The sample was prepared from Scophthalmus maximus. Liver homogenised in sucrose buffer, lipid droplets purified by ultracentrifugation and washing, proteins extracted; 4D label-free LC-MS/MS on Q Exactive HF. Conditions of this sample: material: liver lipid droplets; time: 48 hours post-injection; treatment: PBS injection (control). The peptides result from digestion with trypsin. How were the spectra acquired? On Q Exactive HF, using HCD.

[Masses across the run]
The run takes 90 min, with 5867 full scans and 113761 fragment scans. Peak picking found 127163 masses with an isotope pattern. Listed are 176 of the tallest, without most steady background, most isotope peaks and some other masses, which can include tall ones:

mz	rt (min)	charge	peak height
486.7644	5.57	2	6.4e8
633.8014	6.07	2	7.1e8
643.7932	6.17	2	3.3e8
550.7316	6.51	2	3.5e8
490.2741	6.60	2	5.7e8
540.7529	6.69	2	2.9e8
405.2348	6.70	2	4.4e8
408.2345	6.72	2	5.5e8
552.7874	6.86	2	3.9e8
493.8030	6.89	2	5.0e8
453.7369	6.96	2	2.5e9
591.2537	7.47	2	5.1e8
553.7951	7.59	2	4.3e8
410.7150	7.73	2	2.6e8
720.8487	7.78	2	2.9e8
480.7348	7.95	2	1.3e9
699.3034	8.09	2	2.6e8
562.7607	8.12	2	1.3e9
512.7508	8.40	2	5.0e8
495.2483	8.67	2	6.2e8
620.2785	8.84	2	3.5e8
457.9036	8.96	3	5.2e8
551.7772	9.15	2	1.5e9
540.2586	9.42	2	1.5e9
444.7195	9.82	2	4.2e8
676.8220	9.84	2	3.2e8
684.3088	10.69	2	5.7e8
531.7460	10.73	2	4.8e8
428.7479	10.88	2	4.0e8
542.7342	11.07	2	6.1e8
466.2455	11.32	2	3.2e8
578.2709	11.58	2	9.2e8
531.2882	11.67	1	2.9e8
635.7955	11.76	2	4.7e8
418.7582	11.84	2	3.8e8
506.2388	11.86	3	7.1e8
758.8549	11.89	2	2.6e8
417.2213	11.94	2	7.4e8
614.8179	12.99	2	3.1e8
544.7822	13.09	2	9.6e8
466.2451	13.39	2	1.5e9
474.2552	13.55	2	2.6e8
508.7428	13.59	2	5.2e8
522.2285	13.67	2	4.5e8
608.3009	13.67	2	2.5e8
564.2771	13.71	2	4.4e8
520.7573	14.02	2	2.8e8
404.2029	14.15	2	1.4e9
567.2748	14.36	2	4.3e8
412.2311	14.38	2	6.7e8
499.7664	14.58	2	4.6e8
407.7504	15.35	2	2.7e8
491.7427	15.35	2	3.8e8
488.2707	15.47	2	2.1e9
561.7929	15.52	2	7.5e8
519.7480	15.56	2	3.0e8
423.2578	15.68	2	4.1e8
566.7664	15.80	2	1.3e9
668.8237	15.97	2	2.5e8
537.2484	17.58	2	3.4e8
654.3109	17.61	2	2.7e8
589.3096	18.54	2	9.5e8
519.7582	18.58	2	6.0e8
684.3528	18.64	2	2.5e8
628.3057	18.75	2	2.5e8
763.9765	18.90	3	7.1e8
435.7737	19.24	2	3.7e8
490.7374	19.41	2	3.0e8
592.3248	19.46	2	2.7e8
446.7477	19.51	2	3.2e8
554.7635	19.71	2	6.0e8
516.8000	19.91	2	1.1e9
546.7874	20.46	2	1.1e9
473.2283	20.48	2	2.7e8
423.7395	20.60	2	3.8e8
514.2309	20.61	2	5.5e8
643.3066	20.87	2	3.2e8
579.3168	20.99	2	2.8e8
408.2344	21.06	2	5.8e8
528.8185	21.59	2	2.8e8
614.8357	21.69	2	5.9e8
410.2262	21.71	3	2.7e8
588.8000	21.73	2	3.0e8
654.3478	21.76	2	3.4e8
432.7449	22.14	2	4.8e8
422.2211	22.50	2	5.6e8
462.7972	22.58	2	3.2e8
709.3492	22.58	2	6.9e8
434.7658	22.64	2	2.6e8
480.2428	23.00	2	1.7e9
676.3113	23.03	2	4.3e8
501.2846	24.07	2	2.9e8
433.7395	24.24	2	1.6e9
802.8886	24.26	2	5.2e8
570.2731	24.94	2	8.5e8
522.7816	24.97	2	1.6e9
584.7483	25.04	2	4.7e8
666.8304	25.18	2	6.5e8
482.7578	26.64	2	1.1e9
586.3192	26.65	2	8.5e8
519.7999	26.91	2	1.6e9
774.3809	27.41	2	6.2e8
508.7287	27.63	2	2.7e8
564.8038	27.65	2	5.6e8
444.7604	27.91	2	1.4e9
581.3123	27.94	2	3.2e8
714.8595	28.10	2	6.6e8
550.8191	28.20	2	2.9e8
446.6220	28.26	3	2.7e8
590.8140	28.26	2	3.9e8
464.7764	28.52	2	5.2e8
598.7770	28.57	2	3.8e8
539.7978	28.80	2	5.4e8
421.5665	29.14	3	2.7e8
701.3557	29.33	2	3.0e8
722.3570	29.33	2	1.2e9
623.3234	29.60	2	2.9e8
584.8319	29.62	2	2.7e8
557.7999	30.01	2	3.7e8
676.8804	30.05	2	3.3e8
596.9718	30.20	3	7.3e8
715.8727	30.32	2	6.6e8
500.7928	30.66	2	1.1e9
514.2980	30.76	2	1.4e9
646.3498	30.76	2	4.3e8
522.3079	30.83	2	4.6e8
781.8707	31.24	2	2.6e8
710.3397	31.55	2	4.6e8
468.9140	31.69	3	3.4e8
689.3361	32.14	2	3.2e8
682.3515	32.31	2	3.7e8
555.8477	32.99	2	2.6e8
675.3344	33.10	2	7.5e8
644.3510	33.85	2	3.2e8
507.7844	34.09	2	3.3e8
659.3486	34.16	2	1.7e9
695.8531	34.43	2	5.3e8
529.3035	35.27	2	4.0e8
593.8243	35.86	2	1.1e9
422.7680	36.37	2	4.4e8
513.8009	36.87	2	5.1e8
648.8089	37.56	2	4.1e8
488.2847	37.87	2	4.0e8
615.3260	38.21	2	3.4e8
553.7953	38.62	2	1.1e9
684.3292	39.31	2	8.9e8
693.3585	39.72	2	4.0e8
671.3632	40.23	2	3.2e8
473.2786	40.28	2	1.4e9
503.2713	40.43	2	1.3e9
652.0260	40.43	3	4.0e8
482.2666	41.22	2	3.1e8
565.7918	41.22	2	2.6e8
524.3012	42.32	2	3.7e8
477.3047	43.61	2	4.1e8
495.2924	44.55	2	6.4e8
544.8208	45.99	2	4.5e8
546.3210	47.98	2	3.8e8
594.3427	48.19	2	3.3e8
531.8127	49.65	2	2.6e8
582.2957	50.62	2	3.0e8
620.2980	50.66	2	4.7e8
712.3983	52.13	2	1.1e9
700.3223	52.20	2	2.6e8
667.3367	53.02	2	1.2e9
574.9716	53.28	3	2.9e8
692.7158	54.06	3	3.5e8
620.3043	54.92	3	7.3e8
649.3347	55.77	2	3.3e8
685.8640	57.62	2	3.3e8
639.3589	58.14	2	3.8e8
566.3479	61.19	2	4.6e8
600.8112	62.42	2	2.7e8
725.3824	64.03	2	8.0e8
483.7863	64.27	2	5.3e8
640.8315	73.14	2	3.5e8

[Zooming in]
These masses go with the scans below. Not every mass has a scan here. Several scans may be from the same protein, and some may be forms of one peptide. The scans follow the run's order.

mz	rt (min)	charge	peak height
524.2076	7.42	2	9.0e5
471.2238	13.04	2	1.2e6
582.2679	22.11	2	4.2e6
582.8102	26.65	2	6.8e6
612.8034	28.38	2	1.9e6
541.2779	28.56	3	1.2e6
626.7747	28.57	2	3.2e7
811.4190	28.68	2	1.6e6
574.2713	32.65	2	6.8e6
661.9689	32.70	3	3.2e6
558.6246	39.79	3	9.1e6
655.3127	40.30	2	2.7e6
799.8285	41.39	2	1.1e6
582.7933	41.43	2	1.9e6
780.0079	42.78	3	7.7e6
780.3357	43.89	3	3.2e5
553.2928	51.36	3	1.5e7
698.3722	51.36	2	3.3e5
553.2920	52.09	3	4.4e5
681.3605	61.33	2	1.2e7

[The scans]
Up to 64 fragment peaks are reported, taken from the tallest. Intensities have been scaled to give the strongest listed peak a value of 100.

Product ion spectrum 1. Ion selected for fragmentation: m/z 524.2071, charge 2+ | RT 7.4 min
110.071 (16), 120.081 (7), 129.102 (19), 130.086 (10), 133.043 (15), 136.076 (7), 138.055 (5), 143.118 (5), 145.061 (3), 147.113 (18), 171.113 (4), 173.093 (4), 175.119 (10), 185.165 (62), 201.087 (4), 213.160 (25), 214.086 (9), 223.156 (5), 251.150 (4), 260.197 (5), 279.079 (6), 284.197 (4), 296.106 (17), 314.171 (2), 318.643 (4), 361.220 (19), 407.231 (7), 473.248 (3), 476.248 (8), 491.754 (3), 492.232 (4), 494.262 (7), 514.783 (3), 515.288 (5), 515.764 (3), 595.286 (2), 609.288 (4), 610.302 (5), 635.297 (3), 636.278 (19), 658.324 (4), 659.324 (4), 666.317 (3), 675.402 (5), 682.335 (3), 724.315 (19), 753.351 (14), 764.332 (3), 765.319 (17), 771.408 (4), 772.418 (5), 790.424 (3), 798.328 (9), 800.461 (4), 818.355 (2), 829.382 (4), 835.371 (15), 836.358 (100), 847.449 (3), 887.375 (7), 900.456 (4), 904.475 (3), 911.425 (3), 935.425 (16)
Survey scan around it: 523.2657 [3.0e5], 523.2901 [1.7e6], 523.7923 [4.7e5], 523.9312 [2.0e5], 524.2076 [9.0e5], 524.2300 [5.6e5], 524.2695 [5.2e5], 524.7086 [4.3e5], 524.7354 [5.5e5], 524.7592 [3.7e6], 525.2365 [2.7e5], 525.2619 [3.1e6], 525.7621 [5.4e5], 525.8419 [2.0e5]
Peak assignments: y1 147.113 | y3 407.231 | y4 494.262 | y5 609.288 | y6 724.315 | y7 887.375 | y1-H2O 129.102 | y1-NH3 130.086 | y4-H2O 476.248 | a1 133.043 | a2 296.106 | imm. Y 136.076
Match: C(+57.02)YDDSPYK
Probability: 99%
Not ruled out: none found
From: 3-beta hydroxysteroid dehydrogenase/isomerase domain-containing protein (F2P81_015307, A0A6A4SIE5)

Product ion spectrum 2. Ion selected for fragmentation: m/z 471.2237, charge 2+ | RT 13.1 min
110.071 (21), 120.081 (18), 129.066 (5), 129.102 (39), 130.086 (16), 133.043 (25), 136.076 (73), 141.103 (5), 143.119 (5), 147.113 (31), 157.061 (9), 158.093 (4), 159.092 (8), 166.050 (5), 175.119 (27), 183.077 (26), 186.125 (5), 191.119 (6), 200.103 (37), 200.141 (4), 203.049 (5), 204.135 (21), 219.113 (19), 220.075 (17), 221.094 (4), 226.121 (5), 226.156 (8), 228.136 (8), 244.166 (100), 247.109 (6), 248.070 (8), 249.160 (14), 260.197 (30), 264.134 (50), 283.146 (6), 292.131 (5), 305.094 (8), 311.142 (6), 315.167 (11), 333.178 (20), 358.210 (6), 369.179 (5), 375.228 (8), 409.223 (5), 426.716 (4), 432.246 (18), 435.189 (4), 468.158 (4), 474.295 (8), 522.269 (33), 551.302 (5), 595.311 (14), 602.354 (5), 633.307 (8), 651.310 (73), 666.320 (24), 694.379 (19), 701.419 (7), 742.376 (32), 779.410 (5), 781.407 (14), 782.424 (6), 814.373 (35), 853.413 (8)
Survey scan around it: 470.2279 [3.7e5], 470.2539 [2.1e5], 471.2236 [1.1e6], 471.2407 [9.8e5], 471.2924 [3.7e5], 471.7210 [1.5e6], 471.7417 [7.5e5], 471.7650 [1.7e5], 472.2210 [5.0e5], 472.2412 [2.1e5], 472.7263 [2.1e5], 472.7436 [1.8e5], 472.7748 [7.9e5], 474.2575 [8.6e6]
Peak assignments: y1 147.113 | y2 260.197 | y3 375.228 | y4 474.295 | y6 694.379 | y7 781.407 | b2 248.070 | b3 305.094 | b4 468.158 | y1-H2O 129.102 | y1-NH3 130.086 | a1 133.043 | a2 220.075 | internal-GYVD 435.189 | imm. Y 136.076
Match: C(+57.02)SGYVDIK
Probability: 99%
Not ruled out: none found
From: Uncharacterized protein (F2P81_003423, A0A6A4TGE1)

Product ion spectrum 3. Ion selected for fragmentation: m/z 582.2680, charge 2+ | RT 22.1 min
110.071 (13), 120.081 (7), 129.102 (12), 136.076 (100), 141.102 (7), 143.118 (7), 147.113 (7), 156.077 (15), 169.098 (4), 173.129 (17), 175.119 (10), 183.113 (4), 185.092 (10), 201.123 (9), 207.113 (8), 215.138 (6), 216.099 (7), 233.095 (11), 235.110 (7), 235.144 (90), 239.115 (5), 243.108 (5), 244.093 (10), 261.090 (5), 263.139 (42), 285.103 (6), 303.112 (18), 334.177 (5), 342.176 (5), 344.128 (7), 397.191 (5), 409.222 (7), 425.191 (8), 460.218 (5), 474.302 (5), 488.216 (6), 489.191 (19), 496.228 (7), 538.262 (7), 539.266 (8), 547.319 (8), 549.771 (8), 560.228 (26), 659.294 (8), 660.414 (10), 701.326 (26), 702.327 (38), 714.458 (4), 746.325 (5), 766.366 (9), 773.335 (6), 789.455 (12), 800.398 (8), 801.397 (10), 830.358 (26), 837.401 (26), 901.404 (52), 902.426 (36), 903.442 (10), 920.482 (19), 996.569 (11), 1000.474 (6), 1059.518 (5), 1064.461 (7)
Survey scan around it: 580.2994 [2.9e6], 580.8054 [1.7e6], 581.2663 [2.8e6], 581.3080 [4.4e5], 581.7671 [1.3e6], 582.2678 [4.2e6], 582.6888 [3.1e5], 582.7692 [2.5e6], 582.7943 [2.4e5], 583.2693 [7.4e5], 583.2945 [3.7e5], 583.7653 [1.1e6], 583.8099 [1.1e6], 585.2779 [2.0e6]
Peak assignments: y1 156.077 | y2 303.112 | y3 489.191 | y4 560.228 | y5 659.294 | y6 773.335 | y7 830.358 | y8 901.404 | y9 1064.461 | b2 263.139 | b3 334.177 | y2-CH4SO 239.115 | y2-H2O 285.103 | y3-CH4SO 425.191 | y4-CH4SO 496.228 | y7-CH4SO 766.366 | y8-CH4SO 837.401 | b5-NH3 488.216 | a2 235.144 | internal-AGN 243.108 | internal-AGNV 342.176 | imm. H 110.071 | imm. Y 136.076
Match: VYAGNVAWM(+15.99)H
Probability: 99%
Not ruled out: none found
From: 3-beta hydroxysteroid dehydrogenase/isomerase domain-containing protein (F2P81_015307, A0A6A4SIE5)

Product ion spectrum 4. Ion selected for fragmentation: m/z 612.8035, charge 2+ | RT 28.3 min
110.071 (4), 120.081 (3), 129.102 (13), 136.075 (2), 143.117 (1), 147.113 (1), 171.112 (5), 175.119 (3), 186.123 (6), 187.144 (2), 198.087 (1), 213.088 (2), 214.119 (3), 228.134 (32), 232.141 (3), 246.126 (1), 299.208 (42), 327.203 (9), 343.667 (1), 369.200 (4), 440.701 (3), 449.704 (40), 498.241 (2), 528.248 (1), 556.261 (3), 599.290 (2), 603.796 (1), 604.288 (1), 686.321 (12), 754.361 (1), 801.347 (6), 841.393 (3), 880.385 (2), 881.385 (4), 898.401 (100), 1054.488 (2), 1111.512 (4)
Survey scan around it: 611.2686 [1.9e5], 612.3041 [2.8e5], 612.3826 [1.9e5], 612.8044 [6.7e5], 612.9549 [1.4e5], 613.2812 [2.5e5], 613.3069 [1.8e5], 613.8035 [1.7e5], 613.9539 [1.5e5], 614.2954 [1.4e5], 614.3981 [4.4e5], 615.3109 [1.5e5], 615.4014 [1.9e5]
Peak assignments: y1 175.119 | y2 232.141 | y3 369.200 | y4 498.241 | y5 599.290 | y6 686.321 | y6++ 343.667 | y7 801.347 | y8 898.401 | y8++ 449.704 | y10 1054.488 | y11 1111.512 | y11++ 556.261 | b2 171.112 | b3 228.134 | b4 327.203 | y8-H2O 880.385 | y8-H2O++ 440.701 | a2 143.117 | a4 299.208 | parent-H2O++ 603.796 | parent-NH3++ 604.288 | internal-PD 213.088 | internal-GGV 214.119 | imm. H 110.071
Match: IGGVPDSTEHGR
Probability: 99%
Not ruled out: none found
From: 3-beta hydroxysteroid dehydrogenase/isomerase domain-containing protein (F2P81_015307, A0A6A4SIE5)

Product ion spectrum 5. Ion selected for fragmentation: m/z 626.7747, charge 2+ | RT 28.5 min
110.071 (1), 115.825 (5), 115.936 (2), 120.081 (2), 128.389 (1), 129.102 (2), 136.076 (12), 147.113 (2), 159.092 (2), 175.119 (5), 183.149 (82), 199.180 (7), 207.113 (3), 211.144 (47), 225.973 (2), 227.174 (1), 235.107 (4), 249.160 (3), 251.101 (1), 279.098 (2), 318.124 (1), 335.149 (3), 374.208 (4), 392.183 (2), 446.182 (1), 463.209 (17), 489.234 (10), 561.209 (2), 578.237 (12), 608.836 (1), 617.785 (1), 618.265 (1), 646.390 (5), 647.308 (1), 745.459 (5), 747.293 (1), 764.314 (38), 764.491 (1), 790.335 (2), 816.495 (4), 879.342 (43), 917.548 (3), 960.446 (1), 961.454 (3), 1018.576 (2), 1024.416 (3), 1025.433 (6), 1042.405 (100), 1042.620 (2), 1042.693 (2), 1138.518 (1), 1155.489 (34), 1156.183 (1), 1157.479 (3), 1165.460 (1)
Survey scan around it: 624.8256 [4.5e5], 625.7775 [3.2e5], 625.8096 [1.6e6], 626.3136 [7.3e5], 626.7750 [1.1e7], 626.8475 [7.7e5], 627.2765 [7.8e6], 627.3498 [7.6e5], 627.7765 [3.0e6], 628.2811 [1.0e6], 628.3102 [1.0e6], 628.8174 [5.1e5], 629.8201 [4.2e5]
Peak assignments: y1 175.119 | y2 335.149 | y3 463.209 | y4 578.237 | y5 764.314 | y6 879.342 | y7 1042.405 | y8 1155.489 | b2 211.144 | b3 374.208 | b4 489.234 | b6 790.335 | y2-NH3 318.124 | y3-NH3 446.182 | y4-NH3 561.209 | y5-NH3 747.293 | a2 183.149 | parent-NH3++ 618.265 | internal-YD-CO 251.101 | internal-YD 279.098 | internal-LYD 392.183 | imm. Y 136.076 | imm. W 159.092
Match: PLYDWDQC(+57.02)R
Probability: 99%
Not ruled out: none found
From: 3-beta hydroxysteroid dehydrogenase/isomerase domain-containing protein (F2P81_015307, A0A6A4SIE5)

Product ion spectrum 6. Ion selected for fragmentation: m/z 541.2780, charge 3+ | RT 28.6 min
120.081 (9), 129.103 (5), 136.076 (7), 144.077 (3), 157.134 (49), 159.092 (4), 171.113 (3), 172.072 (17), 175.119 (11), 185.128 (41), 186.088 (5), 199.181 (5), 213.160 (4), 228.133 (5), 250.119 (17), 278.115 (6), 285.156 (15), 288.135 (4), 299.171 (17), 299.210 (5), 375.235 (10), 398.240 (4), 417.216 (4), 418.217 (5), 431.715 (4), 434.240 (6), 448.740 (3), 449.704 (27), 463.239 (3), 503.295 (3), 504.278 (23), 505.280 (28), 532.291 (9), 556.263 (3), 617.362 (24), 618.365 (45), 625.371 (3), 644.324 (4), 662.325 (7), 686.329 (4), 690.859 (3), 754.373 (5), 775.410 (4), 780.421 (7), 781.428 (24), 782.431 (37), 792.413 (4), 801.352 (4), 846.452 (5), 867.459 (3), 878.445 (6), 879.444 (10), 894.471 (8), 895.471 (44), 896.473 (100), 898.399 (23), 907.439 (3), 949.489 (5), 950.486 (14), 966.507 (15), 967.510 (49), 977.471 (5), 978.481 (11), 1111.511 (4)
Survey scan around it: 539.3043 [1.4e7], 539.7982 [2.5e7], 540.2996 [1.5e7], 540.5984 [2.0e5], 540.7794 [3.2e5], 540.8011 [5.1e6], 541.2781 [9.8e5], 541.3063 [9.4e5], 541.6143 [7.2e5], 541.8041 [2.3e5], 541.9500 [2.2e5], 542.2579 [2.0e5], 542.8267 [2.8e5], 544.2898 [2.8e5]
Peak assignments: y1 175.119 | y6 686.329 | y7 801.352 | y8 898.399 | y8++ 449.704 | y11 1111.511 | y11++ 556.263 | b2 172.072 | b3 285.156 | b4 398.240 | b7 625.371 | a2 144.077
Match: (+57.02)-GGLIIGGVPDSTEHGR
Probability: 35%
Not ruled out: none found
From: 3-beta hydroxysteroid dehydrogenase/isomerase domain-containing protein (F2P81_015307, A0A6A4SIE5), if the peptide is right

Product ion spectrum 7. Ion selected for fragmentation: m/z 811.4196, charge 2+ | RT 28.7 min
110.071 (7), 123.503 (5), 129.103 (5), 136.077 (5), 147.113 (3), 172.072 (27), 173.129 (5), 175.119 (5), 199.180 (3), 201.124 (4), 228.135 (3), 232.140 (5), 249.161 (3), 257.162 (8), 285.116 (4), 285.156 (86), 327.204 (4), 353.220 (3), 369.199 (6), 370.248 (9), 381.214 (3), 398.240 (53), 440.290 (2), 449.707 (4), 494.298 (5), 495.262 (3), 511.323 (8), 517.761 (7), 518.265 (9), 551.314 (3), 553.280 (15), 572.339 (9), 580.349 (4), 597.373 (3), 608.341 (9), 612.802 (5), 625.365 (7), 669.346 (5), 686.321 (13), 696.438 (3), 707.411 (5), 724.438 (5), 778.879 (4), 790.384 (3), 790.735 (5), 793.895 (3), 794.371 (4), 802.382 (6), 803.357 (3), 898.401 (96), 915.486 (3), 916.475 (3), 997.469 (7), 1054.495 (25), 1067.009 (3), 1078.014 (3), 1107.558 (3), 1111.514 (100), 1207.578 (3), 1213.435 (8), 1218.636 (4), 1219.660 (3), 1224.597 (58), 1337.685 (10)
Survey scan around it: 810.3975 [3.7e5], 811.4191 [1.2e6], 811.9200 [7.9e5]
Peak assignments: y1 175.119 | y2 232.140 | y3 369.199 | y6 686.321 | y8 898.401 | y8++ 449.707 | y9 997.469 | y10 1054.495 | y11 1111.514 | y12 1224.597 | y12++ 612.802 | y13 1337.685 | y13++ 669.346 | b2 172.072 | b3 285.156 | b4 398.240 | b5 511.323 | b7 625.365 | b8 724.438 | y12-NH3 1207.578 | a3 257.162 | a4 370.248 | a7 597.373 | a8 696.438 | internal-IGG 228.135 | internal-IGGV 327.204 | imm. H 110.071
Match: (+57.02)-GGLIIGGVPDSTEHGR
Probability: 40%
Not ruled out: none found
From: 3-beta hydroxysteroid dehydrogenase/isomerase domain-containing protein (F2P81_015307, A0A6A4SIE5), if the peptide is right

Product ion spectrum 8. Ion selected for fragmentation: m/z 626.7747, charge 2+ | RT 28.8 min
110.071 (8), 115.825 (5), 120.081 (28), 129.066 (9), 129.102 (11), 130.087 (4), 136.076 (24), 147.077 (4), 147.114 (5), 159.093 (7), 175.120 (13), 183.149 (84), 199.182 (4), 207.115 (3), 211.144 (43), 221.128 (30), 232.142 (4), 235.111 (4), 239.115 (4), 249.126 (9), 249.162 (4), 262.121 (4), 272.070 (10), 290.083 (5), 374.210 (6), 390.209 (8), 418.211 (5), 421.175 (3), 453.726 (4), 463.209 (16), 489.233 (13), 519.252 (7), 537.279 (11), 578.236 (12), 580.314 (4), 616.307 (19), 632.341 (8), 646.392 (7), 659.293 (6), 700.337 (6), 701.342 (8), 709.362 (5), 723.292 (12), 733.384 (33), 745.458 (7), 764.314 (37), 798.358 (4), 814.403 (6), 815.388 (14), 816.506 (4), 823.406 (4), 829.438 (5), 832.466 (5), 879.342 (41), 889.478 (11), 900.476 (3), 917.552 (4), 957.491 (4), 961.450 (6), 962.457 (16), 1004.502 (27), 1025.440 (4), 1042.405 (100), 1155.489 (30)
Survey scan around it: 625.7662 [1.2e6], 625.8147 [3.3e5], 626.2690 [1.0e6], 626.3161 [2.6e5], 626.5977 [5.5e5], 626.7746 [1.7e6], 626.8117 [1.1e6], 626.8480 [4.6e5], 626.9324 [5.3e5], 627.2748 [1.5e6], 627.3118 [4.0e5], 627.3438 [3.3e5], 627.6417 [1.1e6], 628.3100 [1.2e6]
Same precursor as scan 5 and at about the same time. Shared peaks include that scan's b4, y1, y3, y4, y5, y6, y7 and y8.
Peak assignments: y1 175.120 | y3 463.209 | y4 578.236 | y5 764.314 | y6 879.342 | y7 1042.405 | y8 1155.489 | b2 211.144 | b3 374.210 | b4 489.233 | a2 183.149 | imm. Y 136.076 | imm. W 159.093
Match: PLYDWDQC(+57.02)R
Probability: 99%
Not ruled out: none found
From: 3-beta hydroxysteroid dehydrogenase/isomerase domain-containing protein (F2P81_015307, A0A6A4SIE5)

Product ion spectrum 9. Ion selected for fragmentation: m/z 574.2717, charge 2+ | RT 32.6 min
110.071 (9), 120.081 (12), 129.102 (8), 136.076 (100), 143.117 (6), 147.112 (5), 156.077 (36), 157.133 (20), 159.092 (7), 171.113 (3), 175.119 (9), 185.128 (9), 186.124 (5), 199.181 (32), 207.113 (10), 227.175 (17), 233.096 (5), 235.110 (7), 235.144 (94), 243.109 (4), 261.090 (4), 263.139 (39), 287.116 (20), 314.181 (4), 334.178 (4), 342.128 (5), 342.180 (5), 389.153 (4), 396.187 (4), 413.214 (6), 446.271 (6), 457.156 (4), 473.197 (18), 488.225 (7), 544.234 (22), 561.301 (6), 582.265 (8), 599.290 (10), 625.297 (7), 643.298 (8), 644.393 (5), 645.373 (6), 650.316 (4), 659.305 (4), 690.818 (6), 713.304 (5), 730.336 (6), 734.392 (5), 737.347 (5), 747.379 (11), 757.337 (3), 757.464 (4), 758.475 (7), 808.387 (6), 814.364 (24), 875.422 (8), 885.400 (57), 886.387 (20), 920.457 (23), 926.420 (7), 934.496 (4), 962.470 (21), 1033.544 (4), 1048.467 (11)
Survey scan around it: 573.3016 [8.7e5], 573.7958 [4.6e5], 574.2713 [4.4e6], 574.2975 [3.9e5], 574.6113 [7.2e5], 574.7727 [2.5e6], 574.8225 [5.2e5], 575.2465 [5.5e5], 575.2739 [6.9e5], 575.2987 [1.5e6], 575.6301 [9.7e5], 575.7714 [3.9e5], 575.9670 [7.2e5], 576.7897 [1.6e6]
Compared with scan 3, the neutral mass is about 15.99 Da lighter. The peaks in common include that scan's b2, b3 and y1. Moved by the same mass: scan 3's y2 to 287.116, y3 to 473.197, y4 to 544.234, y5 to 643.298, y6 to 757.337.
Peak assignments: y1 156.077 | y2 287.116 | y3 473.197 | y4 544.234 | y5 643.298 | y6 757.337 | y7 814.364 | y8 885.400 | y9 1048.467 | b2 263.139 | b3 334.178 | a2 235.144 | internal-VA-CO 143.117 | internal-VA 171.113 | internal-YA-CO 207.113 | internal-YA 235.110 | internal-AGN 243.109 | internal-AGNV 342.180 | imm. H 110.071 | imm. Y 136.076 | imm. W 159.092
Match: VYAGNVAWMH
Probability: 99%
Not ruled out: none found
From: 3-beta hydroxysteroid dehydrogenase/isomerase domain-containing protein (F2P81_015307, A0A6A4SIE5)

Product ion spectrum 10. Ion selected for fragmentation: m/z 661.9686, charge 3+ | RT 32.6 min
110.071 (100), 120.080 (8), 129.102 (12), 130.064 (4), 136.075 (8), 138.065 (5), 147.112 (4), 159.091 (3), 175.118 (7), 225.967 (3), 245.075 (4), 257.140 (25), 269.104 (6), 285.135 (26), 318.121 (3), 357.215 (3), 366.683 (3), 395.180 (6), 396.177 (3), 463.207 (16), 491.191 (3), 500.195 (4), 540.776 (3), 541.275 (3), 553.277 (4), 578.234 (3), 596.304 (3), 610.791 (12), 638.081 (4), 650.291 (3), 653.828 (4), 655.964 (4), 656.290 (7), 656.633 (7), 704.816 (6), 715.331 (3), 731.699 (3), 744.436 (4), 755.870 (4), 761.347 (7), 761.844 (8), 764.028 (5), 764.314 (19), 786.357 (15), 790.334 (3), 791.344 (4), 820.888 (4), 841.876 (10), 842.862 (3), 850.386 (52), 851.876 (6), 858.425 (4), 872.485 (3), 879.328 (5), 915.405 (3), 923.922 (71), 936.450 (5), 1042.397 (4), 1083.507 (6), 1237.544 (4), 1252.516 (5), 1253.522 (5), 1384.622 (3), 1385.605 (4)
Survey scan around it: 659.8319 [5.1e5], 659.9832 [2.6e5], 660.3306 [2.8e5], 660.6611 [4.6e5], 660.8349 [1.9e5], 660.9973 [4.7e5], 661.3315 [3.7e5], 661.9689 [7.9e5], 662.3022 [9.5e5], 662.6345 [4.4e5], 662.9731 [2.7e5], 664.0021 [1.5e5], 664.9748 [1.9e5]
Compared with scan 5, this peptide measures about 731.35 Da heavier. The peaks in common include scan 5's y1, y3, y4, y5, y6 and y7.
Peak assignments: y1 175.118 | y3 463.207 | y4 578.234 | y5 764.314 | y6 879.328 | y7 1042.397 | y10++ 704.816 | y11++ 786.357 | y12++ 850.386 | y13++ 923.922 | b2 285.135 | b5++ 366.683 | b8++ 553.277 | b9++ 610.791 | b11++ 761.347 | y2-NH3 318.121 | y12-NH3++ 841.876 | y13-NH3++ 915.405 | b3-H2O 395.180 | b5-NH3 715.331 | a2 257.140 | parent-H2O+++ 655.964 | parent-NH3+++ 656.290 | internal-PLYDWD 790.334 | imm. H 110.071 | imm. F 120.080 | imm. Y 136.075 | imm. W 159.091 | b11++ isotope 761.844
Match: HFQYRPLYDWDQC(+57.02)R
Probability: 99%
Not ruled out: none found
From: 3-beta hydroxysteroid dehydrogenase/isomerase domain-containing protein (F2P81_015307, A0A6A4SIE5)

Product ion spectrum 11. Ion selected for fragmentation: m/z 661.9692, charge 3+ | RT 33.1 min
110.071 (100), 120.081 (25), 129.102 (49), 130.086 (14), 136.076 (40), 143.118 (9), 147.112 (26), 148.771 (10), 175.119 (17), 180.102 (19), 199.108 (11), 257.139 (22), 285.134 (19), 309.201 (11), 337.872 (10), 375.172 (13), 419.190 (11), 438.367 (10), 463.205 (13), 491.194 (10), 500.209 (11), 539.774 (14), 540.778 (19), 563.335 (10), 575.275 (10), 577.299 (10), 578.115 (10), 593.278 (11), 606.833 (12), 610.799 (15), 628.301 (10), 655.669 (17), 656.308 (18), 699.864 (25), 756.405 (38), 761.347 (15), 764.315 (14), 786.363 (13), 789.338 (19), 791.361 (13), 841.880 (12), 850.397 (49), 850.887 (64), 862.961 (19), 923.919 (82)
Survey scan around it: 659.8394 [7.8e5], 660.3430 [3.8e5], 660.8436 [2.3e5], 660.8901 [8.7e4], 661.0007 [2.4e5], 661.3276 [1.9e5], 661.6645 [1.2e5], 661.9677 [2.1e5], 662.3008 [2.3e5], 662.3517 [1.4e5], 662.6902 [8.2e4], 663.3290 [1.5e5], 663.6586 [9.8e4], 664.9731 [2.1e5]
Same precursor as scan 10 and at about the same time. The peaks in common include that scan's b9++, b11++, y1, y3, y5, y11++, y12++ and y13++.
Peak assignments: y1 175.119 | y3 463.205 | y5 764.315 | y11++ 786.363 | y12++ 850.397 | y13++ 923.919 | b2 285.134 | b9++ 610.799 | b11++ 761.347 | y12-NH3++ 841.880 | a2 257.139 | imm. H 110.071 | imm. F 120.081 | imm. Y 136.076
Match: HFQYRPLYDWDQC(+57.02)R
Probability: 90%
Not ruled out: none found
From: 3-beta hydroxysteroid dehydrogenase/isomerase domain-containing protein (F2P81_015307, A0A6A4SIE5)

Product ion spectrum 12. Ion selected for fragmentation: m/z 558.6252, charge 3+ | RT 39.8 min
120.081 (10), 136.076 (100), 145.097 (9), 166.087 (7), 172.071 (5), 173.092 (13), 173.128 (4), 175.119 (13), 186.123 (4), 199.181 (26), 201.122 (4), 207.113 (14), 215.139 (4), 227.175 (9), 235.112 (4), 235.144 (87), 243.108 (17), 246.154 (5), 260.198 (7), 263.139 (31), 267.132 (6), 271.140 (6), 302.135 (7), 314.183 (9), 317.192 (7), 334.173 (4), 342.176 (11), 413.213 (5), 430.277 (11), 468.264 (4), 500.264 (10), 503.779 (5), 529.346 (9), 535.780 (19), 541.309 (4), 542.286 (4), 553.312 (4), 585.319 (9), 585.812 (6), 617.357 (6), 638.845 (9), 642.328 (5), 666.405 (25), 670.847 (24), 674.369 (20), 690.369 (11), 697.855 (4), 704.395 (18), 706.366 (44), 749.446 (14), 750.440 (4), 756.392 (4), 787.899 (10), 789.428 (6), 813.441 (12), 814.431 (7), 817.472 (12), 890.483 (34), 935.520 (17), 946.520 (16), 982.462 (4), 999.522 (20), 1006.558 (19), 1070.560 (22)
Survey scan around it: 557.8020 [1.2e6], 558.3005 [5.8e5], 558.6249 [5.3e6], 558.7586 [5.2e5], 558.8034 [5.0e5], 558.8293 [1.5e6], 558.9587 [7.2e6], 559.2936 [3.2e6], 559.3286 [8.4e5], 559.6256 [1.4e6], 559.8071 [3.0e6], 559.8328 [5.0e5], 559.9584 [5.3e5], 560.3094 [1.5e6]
Against scan 3, this peptide measures about 510.33 Da heavier. Recurring here: that scan's b2 and b3. Moved by the same mass: scan 3's y1 to 666.405 (y6 here), y2 to 813.441 (y7 here), y3 to 999.522 (y8 here), y4 to 1070.560 (y9 here).
Peak assignments: y1 175.119 | y2 246.154 | y3 317.192 | y4 430.277 | y5 529.346 | y6 666.405 | y7 813.441 | y8 999.522 | y8++ 500.264 | y9 1070.560 | y9++ 535.780 | y10++ 585.319 | y12++ 670.847 | y13++ 706.366 | y14++ 787.899 | b2 263.139 | b3 334.173 | y7-CH4SO 749.446 | y8-CH4SO 935.520 | y8-CH4SO++ 468.264 | y9-CH4SO 1006.558 | y9-CH4SO++ 503.779 | y12-CH4SO++ 638.845 | y13-CH4SO++ 674.369 | y13-NH3++ 697.855 | a2 235.144 | internal-GN 172.071 | internal-AGN 243.108 | internal-GNV 271.140 | internal-AGNV 342.176 | imm. Y 136.076
Match: VYAGNVAWM(+15.99)HVLAAR
Probability: 99%
Not ruled out: none found
From: 3-beta hydroxysteroid dehydrogenase/isomerase domain-containing protein (F2P81_015307, A0A6A4SIE5)

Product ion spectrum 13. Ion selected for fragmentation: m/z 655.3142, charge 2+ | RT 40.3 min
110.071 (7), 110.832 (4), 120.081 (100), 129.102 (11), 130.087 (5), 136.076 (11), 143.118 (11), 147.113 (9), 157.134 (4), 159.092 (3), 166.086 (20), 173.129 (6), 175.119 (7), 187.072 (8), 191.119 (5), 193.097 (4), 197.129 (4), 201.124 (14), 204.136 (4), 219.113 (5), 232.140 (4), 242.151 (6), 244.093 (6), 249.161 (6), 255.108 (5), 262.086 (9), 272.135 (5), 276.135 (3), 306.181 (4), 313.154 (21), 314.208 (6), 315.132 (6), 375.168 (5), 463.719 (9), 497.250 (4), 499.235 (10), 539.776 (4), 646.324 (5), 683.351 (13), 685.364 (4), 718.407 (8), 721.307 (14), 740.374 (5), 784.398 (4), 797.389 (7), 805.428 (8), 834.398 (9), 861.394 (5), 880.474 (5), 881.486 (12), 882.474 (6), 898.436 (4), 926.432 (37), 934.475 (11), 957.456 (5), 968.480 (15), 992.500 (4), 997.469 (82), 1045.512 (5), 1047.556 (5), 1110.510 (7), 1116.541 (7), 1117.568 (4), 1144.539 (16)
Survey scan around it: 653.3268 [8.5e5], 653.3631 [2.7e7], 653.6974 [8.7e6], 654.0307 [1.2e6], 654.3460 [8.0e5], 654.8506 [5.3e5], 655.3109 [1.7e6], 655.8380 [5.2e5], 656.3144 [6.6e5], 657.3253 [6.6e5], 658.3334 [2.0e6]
Peak assignments: y1 166.086 | y2 313.154 | b2 272.135 | b4 497.250 | b6 683.351 | b7 740.374 | b8 797.389 | b9 926.432 | b9++ 463.719 | b10 997.469 | b10++ 499.235 | b11 1144.539 | b2-NH3 255.108 | a9 898.436 | a11 1116.541 | internal-GE 187.072 | internal-AF-CO 191.119 | internal-AF 219.113 | internal-GGE 244.093 | internal-GGEA 315.132 | imm. F 120.081
Match: DRPQSVGGEAFF
Probability: 99%
Not ruled out: none found
From: 3-beta hydroxysteroid dehydrogenase/isomerase domain-containing protein (F2P81_015307, A0A6A4SIE5)

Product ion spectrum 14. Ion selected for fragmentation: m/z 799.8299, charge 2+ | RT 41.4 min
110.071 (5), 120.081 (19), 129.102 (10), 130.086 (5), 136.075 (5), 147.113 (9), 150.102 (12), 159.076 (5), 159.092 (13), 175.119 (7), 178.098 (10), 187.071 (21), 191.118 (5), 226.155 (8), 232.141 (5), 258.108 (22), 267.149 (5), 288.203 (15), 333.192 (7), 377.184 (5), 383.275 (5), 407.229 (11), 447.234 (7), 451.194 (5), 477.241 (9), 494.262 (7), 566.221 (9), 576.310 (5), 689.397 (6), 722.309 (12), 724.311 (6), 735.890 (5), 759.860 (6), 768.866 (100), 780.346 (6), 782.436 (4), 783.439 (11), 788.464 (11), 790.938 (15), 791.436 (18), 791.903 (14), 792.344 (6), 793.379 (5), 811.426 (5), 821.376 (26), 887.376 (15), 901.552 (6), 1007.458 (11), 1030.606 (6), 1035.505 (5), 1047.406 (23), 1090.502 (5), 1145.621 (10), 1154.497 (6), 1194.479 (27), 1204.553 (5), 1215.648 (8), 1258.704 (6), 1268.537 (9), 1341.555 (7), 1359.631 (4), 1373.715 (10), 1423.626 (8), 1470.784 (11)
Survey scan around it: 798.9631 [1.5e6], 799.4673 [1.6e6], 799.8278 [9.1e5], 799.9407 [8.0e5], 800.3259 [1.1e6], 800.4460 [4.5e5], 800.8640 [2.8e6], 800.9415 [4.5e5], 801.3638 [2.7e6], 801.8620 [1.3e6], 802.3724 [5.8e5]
Relative to scan 1, this peptide measures about 551.25 Da heavier. The peaks in common include that scan's y1, y3, y4, y6 and y7.
Peak assignments: y1 147.113 | y3 407.229 | y4 494.262 | y6 724.311 | y7 887.376 | y8 1047.406 | y9 1194.479 | y10 1341.555 | b2 187.071 | b3 258.108 | y1-H2O 129.102 | y1-NH3 130.086 | a2 159.076 | imm. F 120.081 | imm. Y 136.075
Match: GEAFFC(+57.02)YDDSPYK
Probability: 99%
Not ruled out: none found
From: 3-beta hydroxysteroid dehydrogenase/isomerase domain-containing protein (F2P81_015307, A0A6A4SIE5)

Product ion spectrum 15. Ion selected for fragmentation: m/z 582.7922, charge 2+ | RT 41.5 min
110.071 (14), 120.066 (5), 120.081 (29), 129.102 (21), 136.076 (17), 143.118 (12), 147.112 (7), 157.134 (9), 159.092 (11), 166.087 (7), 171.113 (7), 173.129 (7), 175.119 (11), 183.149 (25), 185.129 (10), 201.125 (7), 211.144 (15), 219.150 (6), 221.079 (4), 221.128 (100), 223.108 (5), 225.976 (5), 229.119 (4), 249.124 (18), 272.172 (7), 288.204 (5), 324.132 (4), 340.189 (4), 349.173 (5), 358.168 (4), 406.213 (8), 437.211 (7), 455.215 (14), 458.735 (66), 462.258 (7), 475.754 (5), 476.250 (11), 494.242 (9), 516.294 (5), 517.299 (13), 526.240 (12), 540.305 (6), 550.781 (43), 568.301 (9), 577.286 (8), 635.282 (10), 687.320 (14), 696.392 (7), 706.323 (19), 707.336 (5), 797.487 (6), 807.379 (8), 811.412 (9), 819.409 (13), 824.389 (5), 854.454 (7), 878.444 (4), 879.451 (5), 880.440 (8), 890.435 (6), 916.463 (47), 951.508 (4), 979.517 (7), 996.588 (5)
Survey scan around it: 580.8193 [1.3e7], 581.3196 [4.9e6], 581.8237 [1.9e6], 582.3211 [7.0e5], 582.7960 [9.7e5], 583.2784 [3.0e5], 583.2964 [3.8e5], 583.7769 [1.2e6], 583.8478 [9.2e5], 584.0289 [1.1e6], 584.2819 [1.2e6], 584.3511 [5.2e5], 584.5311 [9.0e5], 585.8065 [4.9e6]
Peak assignments: y2 221.079 | y3 349.173 | y4 462.258 | y5 577.286 | y6 706.323 | y7 819.409 | y8 916.463 | y8++ 458.735 | b2 249.124 | a2 221.128 | internal-PLE 340.189 | internal-PLED 455.215 | internal-PLEDL 568.301 | internal-PLEDLK 696.392 | imm. F 120.081
Match: TFPLEDLKDS
Probability: 99%
Not ruled out: none found
From: 3-beta hydroxysteroid dehydrogenase/isomerase domain-containing protein (F2P81_015307, A0A6A4SIE5)

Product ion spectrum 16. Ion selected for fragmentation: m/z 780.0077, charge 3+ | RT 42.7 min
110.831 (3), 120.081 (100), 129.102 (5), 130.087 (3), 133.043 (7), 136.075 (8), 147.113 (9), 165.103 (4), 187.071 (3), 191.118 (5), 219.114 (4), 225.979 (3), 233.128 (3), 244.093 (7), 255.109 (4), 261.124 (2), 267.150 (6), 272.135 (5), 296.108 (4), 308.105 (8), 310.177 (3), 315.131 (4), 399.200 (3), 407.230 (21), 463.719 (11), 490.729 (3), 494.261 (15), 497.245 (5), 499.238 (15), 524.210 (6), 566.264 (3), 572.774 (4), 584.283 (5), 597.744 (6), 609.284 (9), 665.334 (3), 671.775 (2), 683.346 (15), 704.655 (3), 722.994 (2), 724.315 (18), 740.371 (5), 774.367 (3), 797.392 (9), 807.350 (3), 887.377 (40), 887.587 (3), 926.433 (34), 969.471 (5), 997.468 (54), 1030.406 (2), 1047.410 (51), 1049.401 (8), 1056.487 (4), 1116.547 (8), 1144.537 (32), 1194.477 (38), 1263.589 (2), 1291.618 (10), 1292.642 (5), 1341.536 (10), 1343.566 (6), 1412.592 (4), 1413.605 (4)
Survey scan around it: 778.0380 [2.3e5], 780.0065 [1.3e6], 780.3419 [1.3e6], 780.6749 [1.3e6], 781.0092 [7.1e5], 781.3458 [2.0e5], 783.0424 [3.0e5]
Compared with scan 14, the neutral mass is about 739.36 Da heavier. Recurring here: scan 14's y1, y3, y4, y6, y7, y8, y9 and y10. Moved by the same mass: that scan's b2 to 926.433 (b9 here), b3 to 997.468 (b10 here).
Peak assignments: y1 147.113 | y2 310.177 | y3 407.230 | y4 494.261 | y5 609.284 | y6 724.315 | y7 887.377 | y8 1047.410 | y8++ 524.210 | y9 1194.477 | y9++ 597.744 | y10 1341.536 | y11 1412.592 | b2 272.135 | b4 497.245 | b5 584.283 | b6 683.346 | b7 740.371 | b8 797.392 | b8++ 399.200 | b9 926.433 | b9++ 463.719 | b10 997.468 | b10++ 499.238 | b11 1144.537 | b11++ 572.774 | b12 1291.618 | y1-H2O 129.102 | y1-NH3 130.087 | b2-NH3 255.109 | b5-H2O 566.264 | b6-H2O 665.334 | b10-NH3++ 490.729 | a10 969.471 | a11 1116.547 | internal-GE 187.071 | internal-AF-CO 191.118 | internal-AF 219.114 | internal-PY-CO 233.128 | internal-GGE 244.093 | internal-PY 261.124 | internal-FC(+57.02) 308.105 | internal-GGEA 315.131 | imm. F 120.081 | imm. C(cam) 133.043 | imm. Y 136.075 | y11 isotope 1413.605
Match: DRPQSVGGEAFFC(+57.02)YDDSPYK
Probability: 99%
Not ruled out: none found
From: 3-beta hydroxysteroid dehydrogenase/isomerase domain-containing protein (F2P81_015307, A0A6A4SIE5)

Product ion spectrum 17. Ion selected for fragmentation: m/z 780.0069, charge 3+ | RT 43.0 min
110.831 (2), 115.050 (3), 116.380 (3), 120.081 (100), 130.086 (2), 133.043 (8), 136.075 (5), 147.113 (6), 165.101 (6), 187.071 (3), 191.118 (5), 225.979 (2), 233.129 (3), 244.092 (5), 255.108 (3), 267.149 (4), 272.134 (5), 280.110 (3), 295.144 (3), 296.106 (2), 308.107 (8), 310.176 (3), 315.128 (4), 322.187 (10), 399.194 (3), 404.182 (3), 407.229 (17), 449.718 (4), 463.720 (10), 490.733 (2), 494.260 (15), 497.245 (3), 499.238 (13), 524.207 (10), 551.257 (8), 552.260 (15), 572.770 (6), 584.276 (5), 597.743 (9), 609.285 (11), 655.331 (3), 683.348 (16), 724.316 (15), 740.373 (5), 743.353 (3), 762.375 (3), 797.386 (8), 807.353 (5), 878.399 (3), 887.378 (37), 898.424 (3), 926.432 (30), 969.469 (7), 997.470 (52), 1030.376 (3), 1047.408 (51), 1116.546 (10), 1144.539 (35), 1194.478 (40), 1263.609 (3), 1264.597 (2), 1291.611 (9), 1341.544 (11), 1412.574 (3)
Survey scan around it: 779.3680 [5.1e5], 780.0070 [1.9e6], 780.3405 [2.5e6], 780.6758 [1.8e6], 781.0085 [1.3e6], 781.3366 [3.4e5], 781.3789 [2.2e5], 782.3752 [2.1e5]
Same precursor as scan 16 and at about the same time. The peaks in common include that scan's y6, y7, y8, y8++, y9, y9++, y10 and y11.
Peak assignments: y1 147.113 | y2 310.176 | y3 407.229 | y4 494.260 | y5 609.285 | y6 724.316 | y7 887.378 | y8 1047.408 | y8++ 524.207 | y9 1194.478 | y9++ 597.743 | y10 1341.544 | y11 1412.574 | b2 272.134 | b4 497.245 | b5 584.276 | b6 683.348 | b7 740.373 | b8 797.386 | b8++ 399.194 | b9 926.432 | b9++ 463.720 | b10 997.470 | b10++ 499.238 | b11 1144.539 | b11++ 572.770 | b12 1291.611 | y1-NH3 130.086 | y8-NH3 1030.376 | b2-NH3 255.108 | a10 969.469 | a11 1116.546 | a12 1263.609 | internal-GG 115.050 | internal-GE 187.071 | internal-GGE 244.092 | internal-FF-CO 267.149 | internal-FC(+57.02)-CO 280.110 | internal-FF 295.144 | internal-FC(+57.02) 308.107 | internal-GGEA 315.128 | imm. F 120.081 | imm. C(cam) 133.043 | imm. Y 136.075
Match: DRPQSVGGEAFFC(+57.02)YDDSPYK
Probability: 99%
Not ruled out: none found
From: 3-beta hydroxysteroid dehydrogenase/isomerase domain-containing protein (F2P81_015307, A0A6A4SIE5)

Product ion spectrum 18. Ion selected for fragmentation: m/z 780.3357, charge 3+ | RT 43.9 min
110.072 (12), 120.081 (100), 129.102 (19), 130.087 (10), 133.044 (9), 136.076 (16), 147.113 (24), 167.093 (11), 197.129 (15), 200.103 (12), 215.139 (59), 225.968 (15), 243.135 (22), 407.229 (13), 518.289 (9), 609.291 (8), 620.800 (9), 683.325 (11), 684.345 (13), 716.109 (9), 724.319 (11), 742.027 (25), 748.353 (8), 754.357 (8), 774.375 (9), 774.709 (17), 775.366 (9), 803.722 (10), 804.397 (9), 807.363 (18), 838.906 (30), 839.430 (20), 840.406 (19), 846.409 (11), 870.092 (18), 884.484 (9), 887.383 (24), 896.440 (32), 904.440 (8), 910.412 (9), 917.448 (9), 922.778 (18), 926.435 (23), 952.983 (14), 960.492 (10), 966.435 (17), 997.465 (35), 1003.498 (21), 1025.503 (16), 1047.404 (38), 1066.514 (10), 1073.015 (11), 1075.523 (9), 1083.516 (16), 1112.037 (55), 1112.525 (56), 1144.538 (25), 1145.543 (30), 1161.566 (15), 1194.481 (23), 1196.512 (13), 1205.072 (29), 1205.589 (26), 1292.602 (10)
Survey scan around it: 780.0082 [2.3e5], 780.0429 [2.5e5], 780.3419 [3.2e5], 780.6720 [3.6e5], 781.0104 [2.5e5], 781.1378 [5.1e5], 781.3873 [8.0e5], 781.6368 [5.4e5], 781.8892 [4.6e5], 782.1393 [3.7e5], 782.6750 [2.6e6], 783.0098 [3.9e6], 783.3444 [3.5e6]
Peak assignments: y1 147.113 | y3 407.229 | y5 609.291 | y6 724.319 | y7 887.383 | y8 1047.404 | y9 1194.481 | b9 926.435 | b10 997.465 | b11 1144.538 | y1-H2O 129.102 | y1-NH3 130.087 | imm. F 120.081 | imm. C(cam) 133.044 | imm. Y 136.076 | b11 isotope 1145.543
Match: DRPQSVGGEAFFC(+57.02)YDDSPYK isolated at M+1
Probability: 55%
Not ruled out: DRPQ(+0.98)SVGGEAFFC(+57.02)YDDSPYK - 10%
From: 3-beta hydroxysteroid dehydrogenase/isomerase domain-containing protein (F2P81_015307, A0A6A4SIE5), if the peptide is right

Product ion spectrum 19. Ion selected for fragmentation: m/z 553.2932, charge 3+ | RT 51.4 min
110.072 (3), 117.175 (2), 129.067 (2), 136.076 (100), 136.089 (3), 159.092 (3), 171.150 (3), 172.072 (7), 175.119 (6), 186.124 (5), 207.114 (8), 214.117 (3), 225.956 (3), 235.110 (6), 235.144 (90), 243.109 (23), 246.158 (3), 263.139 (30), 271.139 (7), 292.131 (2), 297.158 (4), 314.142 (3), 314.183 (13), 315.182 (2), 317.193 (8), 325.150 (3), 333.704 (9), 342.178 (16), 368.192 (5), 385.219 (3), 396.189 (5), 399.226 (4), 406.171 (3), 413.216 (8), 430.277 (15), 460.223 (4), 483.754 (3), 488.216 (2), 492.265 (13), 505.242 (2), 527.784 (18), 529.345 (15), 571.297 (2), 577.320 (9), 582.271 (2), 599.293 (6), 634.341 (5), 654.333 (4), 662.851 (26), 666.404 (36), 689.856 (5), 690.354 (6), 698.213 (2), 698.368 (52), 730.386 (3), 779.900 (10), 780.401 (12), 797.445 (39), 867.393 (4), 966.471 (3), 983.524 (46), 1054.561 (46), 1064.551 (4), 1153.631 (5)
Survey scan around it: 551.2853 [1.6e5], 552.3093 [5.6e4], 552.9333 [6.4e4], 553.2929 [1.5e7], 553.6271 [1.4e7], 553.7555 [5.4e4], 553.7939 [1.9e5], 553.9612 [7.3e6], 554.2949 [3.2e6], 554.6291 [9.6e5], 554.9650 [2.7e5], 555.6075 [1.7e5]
Compared with scan 12, this peptide measures about 16.00 Da lighter. The peaks in common include scan 12's b2, y1, y2, y3, y4, y5 and y6. Moved by the same mass, divided by the ion's charge: scan 12's y7 to 797.445, y8 to 983.524, y8++ to 492.265, y9 to 1054.561, y9++ to 527.784.
Peak assignments: y1 175.119 | y2 246.158 | y3 317.193 | y4 430.277 | y5 529.345 | y6 666.404 | y6++ 333.704 | y7 797.445 | y7++ 399.226 | y8 983.524 | y8++ 492.265 | y9 1054.561 | y9++ 527.784 | y10 1153.631 | y10++ 577.320 | y11++ 634.341 | y12++ 662.851 | y13++ 698.368 | y14++ 779.900 | b2 263.139 | b5 505.242 | y8-NH3++ 483.754 | y12-NH3++ 654.333 | y13-NH3++ 689.856 | b5-NH3 488.216 | a2 235.144 | internal-AG 129.067 | internal-GN 172.072 | internal-NV-CO 186.124 | internal-YA-CO 207.114 | internal-NV 214.117 | internal-YA 235.110 | internal-AGN 243.109 | internal-GNV 271.139 | internal-YAG 292.131 | internal-AGNV 342.178 | internal-YAGN 406.171 | imm. H 110.072 | imm. Y 136.076 | imm. W 159.092 | y13-NH3++ isotope 690.354 | y14++ isotope 780.401
Match: VYAGNVAWMHVLAAR
Probability: 99%
Not ruled out: none found
From: 3-beta hydroxysteroid dehydrogenase/isomerase domain-containing protein (F2P81_015307, A0A6A4SIE5)

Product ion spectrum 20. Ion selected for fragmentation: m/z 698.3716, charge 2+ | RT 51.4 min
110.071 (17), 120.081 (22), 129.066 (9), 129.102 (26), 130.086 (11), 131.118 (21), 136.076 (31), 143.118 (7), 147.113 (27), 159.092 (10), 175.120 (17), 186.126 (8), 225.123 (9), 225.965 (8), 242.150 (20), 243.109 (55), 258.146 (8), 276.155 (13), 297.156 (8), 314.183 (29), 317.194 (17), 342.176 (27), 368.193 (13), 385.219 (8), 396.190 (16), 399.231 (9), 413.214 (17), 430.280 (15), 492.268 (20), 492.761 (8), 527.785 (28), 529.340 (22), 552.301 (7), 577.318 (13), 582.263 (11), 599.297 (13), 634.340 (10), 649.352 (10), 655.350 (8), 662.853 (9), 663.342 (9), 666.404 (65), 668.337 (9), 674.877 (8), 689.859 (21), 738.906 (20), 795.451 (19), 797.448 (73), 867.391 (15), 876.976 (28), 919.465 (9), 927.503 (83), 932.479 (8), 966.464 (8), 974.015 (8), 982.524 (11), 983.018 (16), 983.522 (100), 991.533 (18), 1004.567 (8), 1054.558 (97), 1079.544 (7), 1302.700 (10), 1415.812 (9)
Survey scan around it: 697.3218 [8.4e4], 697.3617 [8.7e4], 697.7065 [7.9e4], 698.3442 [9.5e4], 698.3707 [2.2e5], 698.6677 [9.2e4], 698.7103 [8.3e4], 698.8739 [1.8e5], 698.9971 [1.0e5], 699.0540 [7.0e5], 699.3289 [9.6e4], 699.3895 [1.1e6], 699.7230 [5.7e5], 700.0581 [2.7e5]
Against scan 19, this peptide measures about 262.13 Da lighter. The two peak together, so the shorter may have broken off the longer in the ion source. Shared peaks include that scan's y7++, y8, y8++, y9, y9++, y10++, y11++ and y12++. Shifted by that mass: that scan's b5 to 243.109 (b3 here).
Peak assignments: y1 175.120 | y3 317.194 | y4 430.280 | y5 529.340 | y6 666.404 | y7 797.448 | y7++ 399.231 | y8 983.522 | y8++ 492.268 | y9 1054.558 | y9++ 527.785 | y10++ 577.318 | y11++ 634.340 | y12++ 662.853 | b2 129.066 | b3 243.109 | b4 342.176 | b5 413.214 | b6 599.297 | b8 867.391 | b9 966.464 | b10 1079.544 | b5-NH3 396.190 | b6-NH3 582.263 | a4 314.183 | a5 385.219 | parent-NH3++ 689.859 | imm. H 110.071 | imm. W 159.092
Match: AGNVAWMHVLAAR
Probability: 99%
Not ruled out: none found
From: 3-beta hydroxysteroid dehydrogenase/isomerase domain-containing protein (F2P81_015307, A0A6A4SIE5)

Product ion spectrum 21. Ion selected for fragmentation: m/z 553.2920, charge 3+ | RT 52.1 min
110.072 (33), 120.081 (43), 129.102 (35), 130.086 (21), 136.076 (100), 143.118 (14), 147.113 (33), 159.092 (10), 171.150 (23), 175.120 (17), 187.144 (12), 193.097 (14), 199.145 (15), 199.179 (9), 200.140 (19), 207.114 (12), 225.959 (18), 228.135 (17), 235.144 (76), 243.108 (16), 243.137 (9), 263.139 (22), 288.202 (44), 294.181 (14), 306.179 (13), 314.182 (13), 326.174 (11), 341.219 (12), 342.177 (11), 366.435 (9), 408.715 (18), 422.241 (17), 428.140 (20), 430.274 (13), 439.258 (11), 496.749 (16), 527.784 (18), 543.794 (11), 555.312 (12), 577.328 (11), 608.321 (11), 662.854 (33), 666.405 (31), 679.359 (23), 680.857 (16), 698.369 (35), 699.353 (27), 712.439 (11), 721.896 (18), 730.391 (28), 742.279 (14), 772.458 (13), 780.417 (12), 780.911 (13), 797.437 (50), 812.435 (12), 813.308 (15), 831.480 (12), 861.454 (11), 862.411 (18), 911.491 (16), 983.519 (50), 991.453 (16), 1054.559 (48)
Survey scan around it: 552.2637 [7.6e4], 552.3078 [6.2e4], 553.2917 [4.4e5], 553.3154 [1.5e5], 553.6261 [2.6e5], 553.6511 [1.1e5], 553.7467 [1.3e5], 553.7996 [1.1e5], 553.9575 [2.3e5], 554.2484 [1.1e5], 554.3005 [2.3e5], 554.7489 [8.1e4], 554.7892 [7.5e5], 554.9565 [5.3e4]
Same precursor as scan 19. Recurring here: that scan's y6, y7, y8, y9, y9++, y10++, y12++ and y13++.
Peak assignments: y1 175.120 | y4 430.274 | y6 666.405 | y7 797.437 | y8 983.519 | y9 1054.559 | y9++ 527.784 | y10++ 577.328 | y12++ 662.854 | y13++ 698.369 | b2 263.139 | y7-NH3 780.417 | a2 235.144 | a3 306.179 | internal-AGN 243.108 | internal-AGNV 342.177 | imm. H 110.072 | imm. Y 136.076 | imm. W 159.092
Match: VYAGNVAWMHVLAAR
Probability: 99%
Not ruled out: none found
From: 3-beta hydroxysteroid dehydrogenase/isomerase domain-containing protein (F2P81_015307, A0A6A4SIE5)

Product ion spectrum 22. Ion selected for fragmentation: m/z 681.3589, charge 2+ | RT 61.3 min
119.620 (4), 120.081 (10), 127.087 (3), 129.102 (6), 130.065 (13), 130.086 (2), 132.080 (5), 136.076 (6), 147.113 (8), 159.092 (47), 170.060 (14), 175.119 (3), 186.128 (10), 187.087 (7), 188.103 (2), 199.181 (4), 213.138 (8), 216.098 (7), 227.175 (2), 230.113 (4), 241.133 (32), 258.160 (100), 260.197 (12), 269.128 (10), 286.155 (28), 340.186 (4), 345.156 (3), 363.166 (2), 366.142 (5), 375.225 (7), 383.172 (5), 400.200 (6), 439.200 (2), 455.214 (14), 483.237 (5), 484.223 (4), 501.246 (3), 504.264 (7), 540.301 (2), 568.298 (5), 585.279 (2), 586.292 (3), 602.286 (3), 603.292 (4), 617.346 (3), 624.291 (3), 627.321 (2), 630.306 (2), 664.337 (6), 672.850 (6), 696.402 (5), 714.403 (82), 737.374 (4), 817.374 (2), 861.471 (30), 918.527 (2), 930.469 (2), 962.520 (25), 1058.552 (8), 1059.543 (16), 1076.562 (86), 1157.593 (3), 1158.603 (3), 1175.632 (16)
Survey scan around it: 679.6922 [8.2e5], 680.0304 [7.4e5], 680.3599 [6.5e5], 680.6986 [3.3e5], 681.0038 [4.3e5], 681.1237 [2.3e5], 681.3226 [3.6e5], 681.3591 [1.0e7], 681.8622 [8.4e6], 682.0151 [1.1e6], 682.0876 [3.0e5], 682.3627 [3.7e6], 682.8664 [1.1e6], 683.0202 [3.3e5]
Peak assignments: y1 147.113 | y2 260.197 | y3 375.225 | y4 504.264 | y5 617.346 | y6 714.403 | y7 861.471 | y8 962.520 | y9 1076.562 | y10 1175.632 | b2 286.155 | b3 400.200 | b4 501.246 | y1-H2O 129.102 | y1-NH3 130.086 | y9-H2O 1058.552 | y9-NH3 1059.543 | y10-NH3 1158.603 | b3-NH3 383.172 | b4-H2O 483.237 | b4-NH3 484.223 | b5-H2O 630.306 | a2 258.160 | parent-NH3++ 672.850 | internal-NT-CO 188.103 | internal-NT 216.098 | internal-PLE 340.186 | internal-NTF-H2O 345.156 | internal-NTF 363.166 | internal-PLED 455.214 | internal-PLEDL 568.298 | imm. F 120.081 | imm. W 159.092
Match: WVNTFPLEDLK
Probability: 99%
Not ruled out: none found
From: 3-beta hydroxysteroid dehydrogenase/isomerase domain-containing protein (F2P81_015307, A0A6A4SIE5)

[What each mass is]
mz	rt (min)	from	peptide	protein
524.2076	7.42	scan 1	C(+57.02)YDDSPYK	3-beta hydroxysteroid dehydrogenase/isomerase domain-containing protein (A0A6A4SIE5)
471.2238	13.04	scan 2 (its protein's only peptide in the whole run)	C(+57.02)SGYVDIK	Uncharacterized protein (A0A6A4TGE1) (rests on one peptide)
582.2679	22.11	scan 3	VYAGNVAWM(+15.99)H	3-beta hydroxysteroid dehydrogenase/isomerase domain-containing protein (A0A6A4SIE5)
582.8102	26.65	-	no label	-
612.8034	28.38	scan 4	IGGVPDSTEHGR	3-beta hydroxysteroid dehydrogenase/isomerase domain-containing protein (A0A6A4SIE5)
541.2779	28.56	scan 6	(+57.02)-GGLIIGGVPDSTEHGR (only a guess)	3-beta hydroxysteroid dehydrogenase/isomerase domain-containing protein (A0A6A4SIE5), if the peptide is right
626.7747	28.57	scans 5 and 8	PLYDWDQC(+57.02)R	3-beta hydroxysteroid dehydrogenase/isomerase domain-containing protein (A0A6A4SIE5)
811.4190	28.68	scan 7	(+57.02)-GGLIIGGVPDSTEHGR (only a guess)	3-beta hydroxysteroid dehydrogenase/isomerase domain-containing protein (A0A6A4SIE5), if the peptide is right
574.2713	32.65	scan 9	VYAGNVAWMH	3-beta hydroxysteroid dehydrogenase/isomerase domain-containing protein (A0A6A4SIE5)
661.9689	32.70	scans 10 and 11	HFQYRPLYDWDQC(+57.02)R	3-beta hydroxysteroid dehydrogenase/isomerase domain-containing protein (A0A6A4SIE5)
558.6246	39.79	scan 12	VYAGNVAWM(+15.99)HVLAAR	3-beta hydroxysteroid dehydrogenase/isomerase domain-containing protein (A0A6A4SIE5)
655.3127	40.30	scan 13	DRPQSVGGEAFF	3-beta hydroxysteroid dehydrogenase/isomerase domain-containing protein (A0A6A4SIE5)
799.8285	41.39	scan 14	GEAFFC(+57.02)YDDSPYK	3-beta hydroxysteroid dehydrogenase/isomerase domain-containing protein (A0A6A4SIE5)
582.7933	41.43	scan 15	TFPLEDLKDS	3-beta hydroxysteroid dehydrogenase/isomerase domain-containing protein (A0A6A4SIE5)
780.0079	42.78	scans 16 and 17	DRPQSVGGEAFFC(+57.02)YDDSPYK	3-beta hydroxysteroid dehydrogenase/isomerase domain-containing protein (A0A6A4SIE5)
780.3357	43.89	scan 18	DRPQSVGGEAFFC(+57.02)YDDSPYK isolated at M+1 (uncertain)	3-beta hydroxysteroid dehydrogenase/isomerase domain-containing protein (A0A6A4SIE5), if the peptide is right
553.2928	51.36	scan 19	VYAGNVAWMHVLAAR	3-beta hydroxysteroid dehydrogenase/isomerase domain-containing protein (A0A6A4SIE5)
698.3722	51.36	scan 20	AGNVAWMHVLAAR	3-beta hydroxysteroid dehydrogenase/isomerase domain-containing protein (A0A6A4SIE5)
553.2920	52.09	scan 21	VYAGNVAWMHVLAAR	3-beta hydroxysteroid dehydrogenase/isomerase domain-containing protein (A0A6A4SIE5)
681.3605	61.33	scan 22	WVNTFPLEDLK	3-beta hydroxysteroid dehydrogenase/isomerase domain-containing protein (A0A6A4SIE5)

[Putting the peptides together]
- Scans 1, 3, 4, 5, 8, 9, 10, 11, 12, 13, 14, 15, 16, 17, 19, 20, 21 and 22: 12 peptides of 3-beta hydroxysteroid dehydrogenase/isomerase domain-containing protein (F2P81_015307, A0A6A4SIE5). These scans cover residues 243-269, 273-292, 363-376 and 382-394 of its 394 residues. Scans 6, 7 and 18 may belong here too.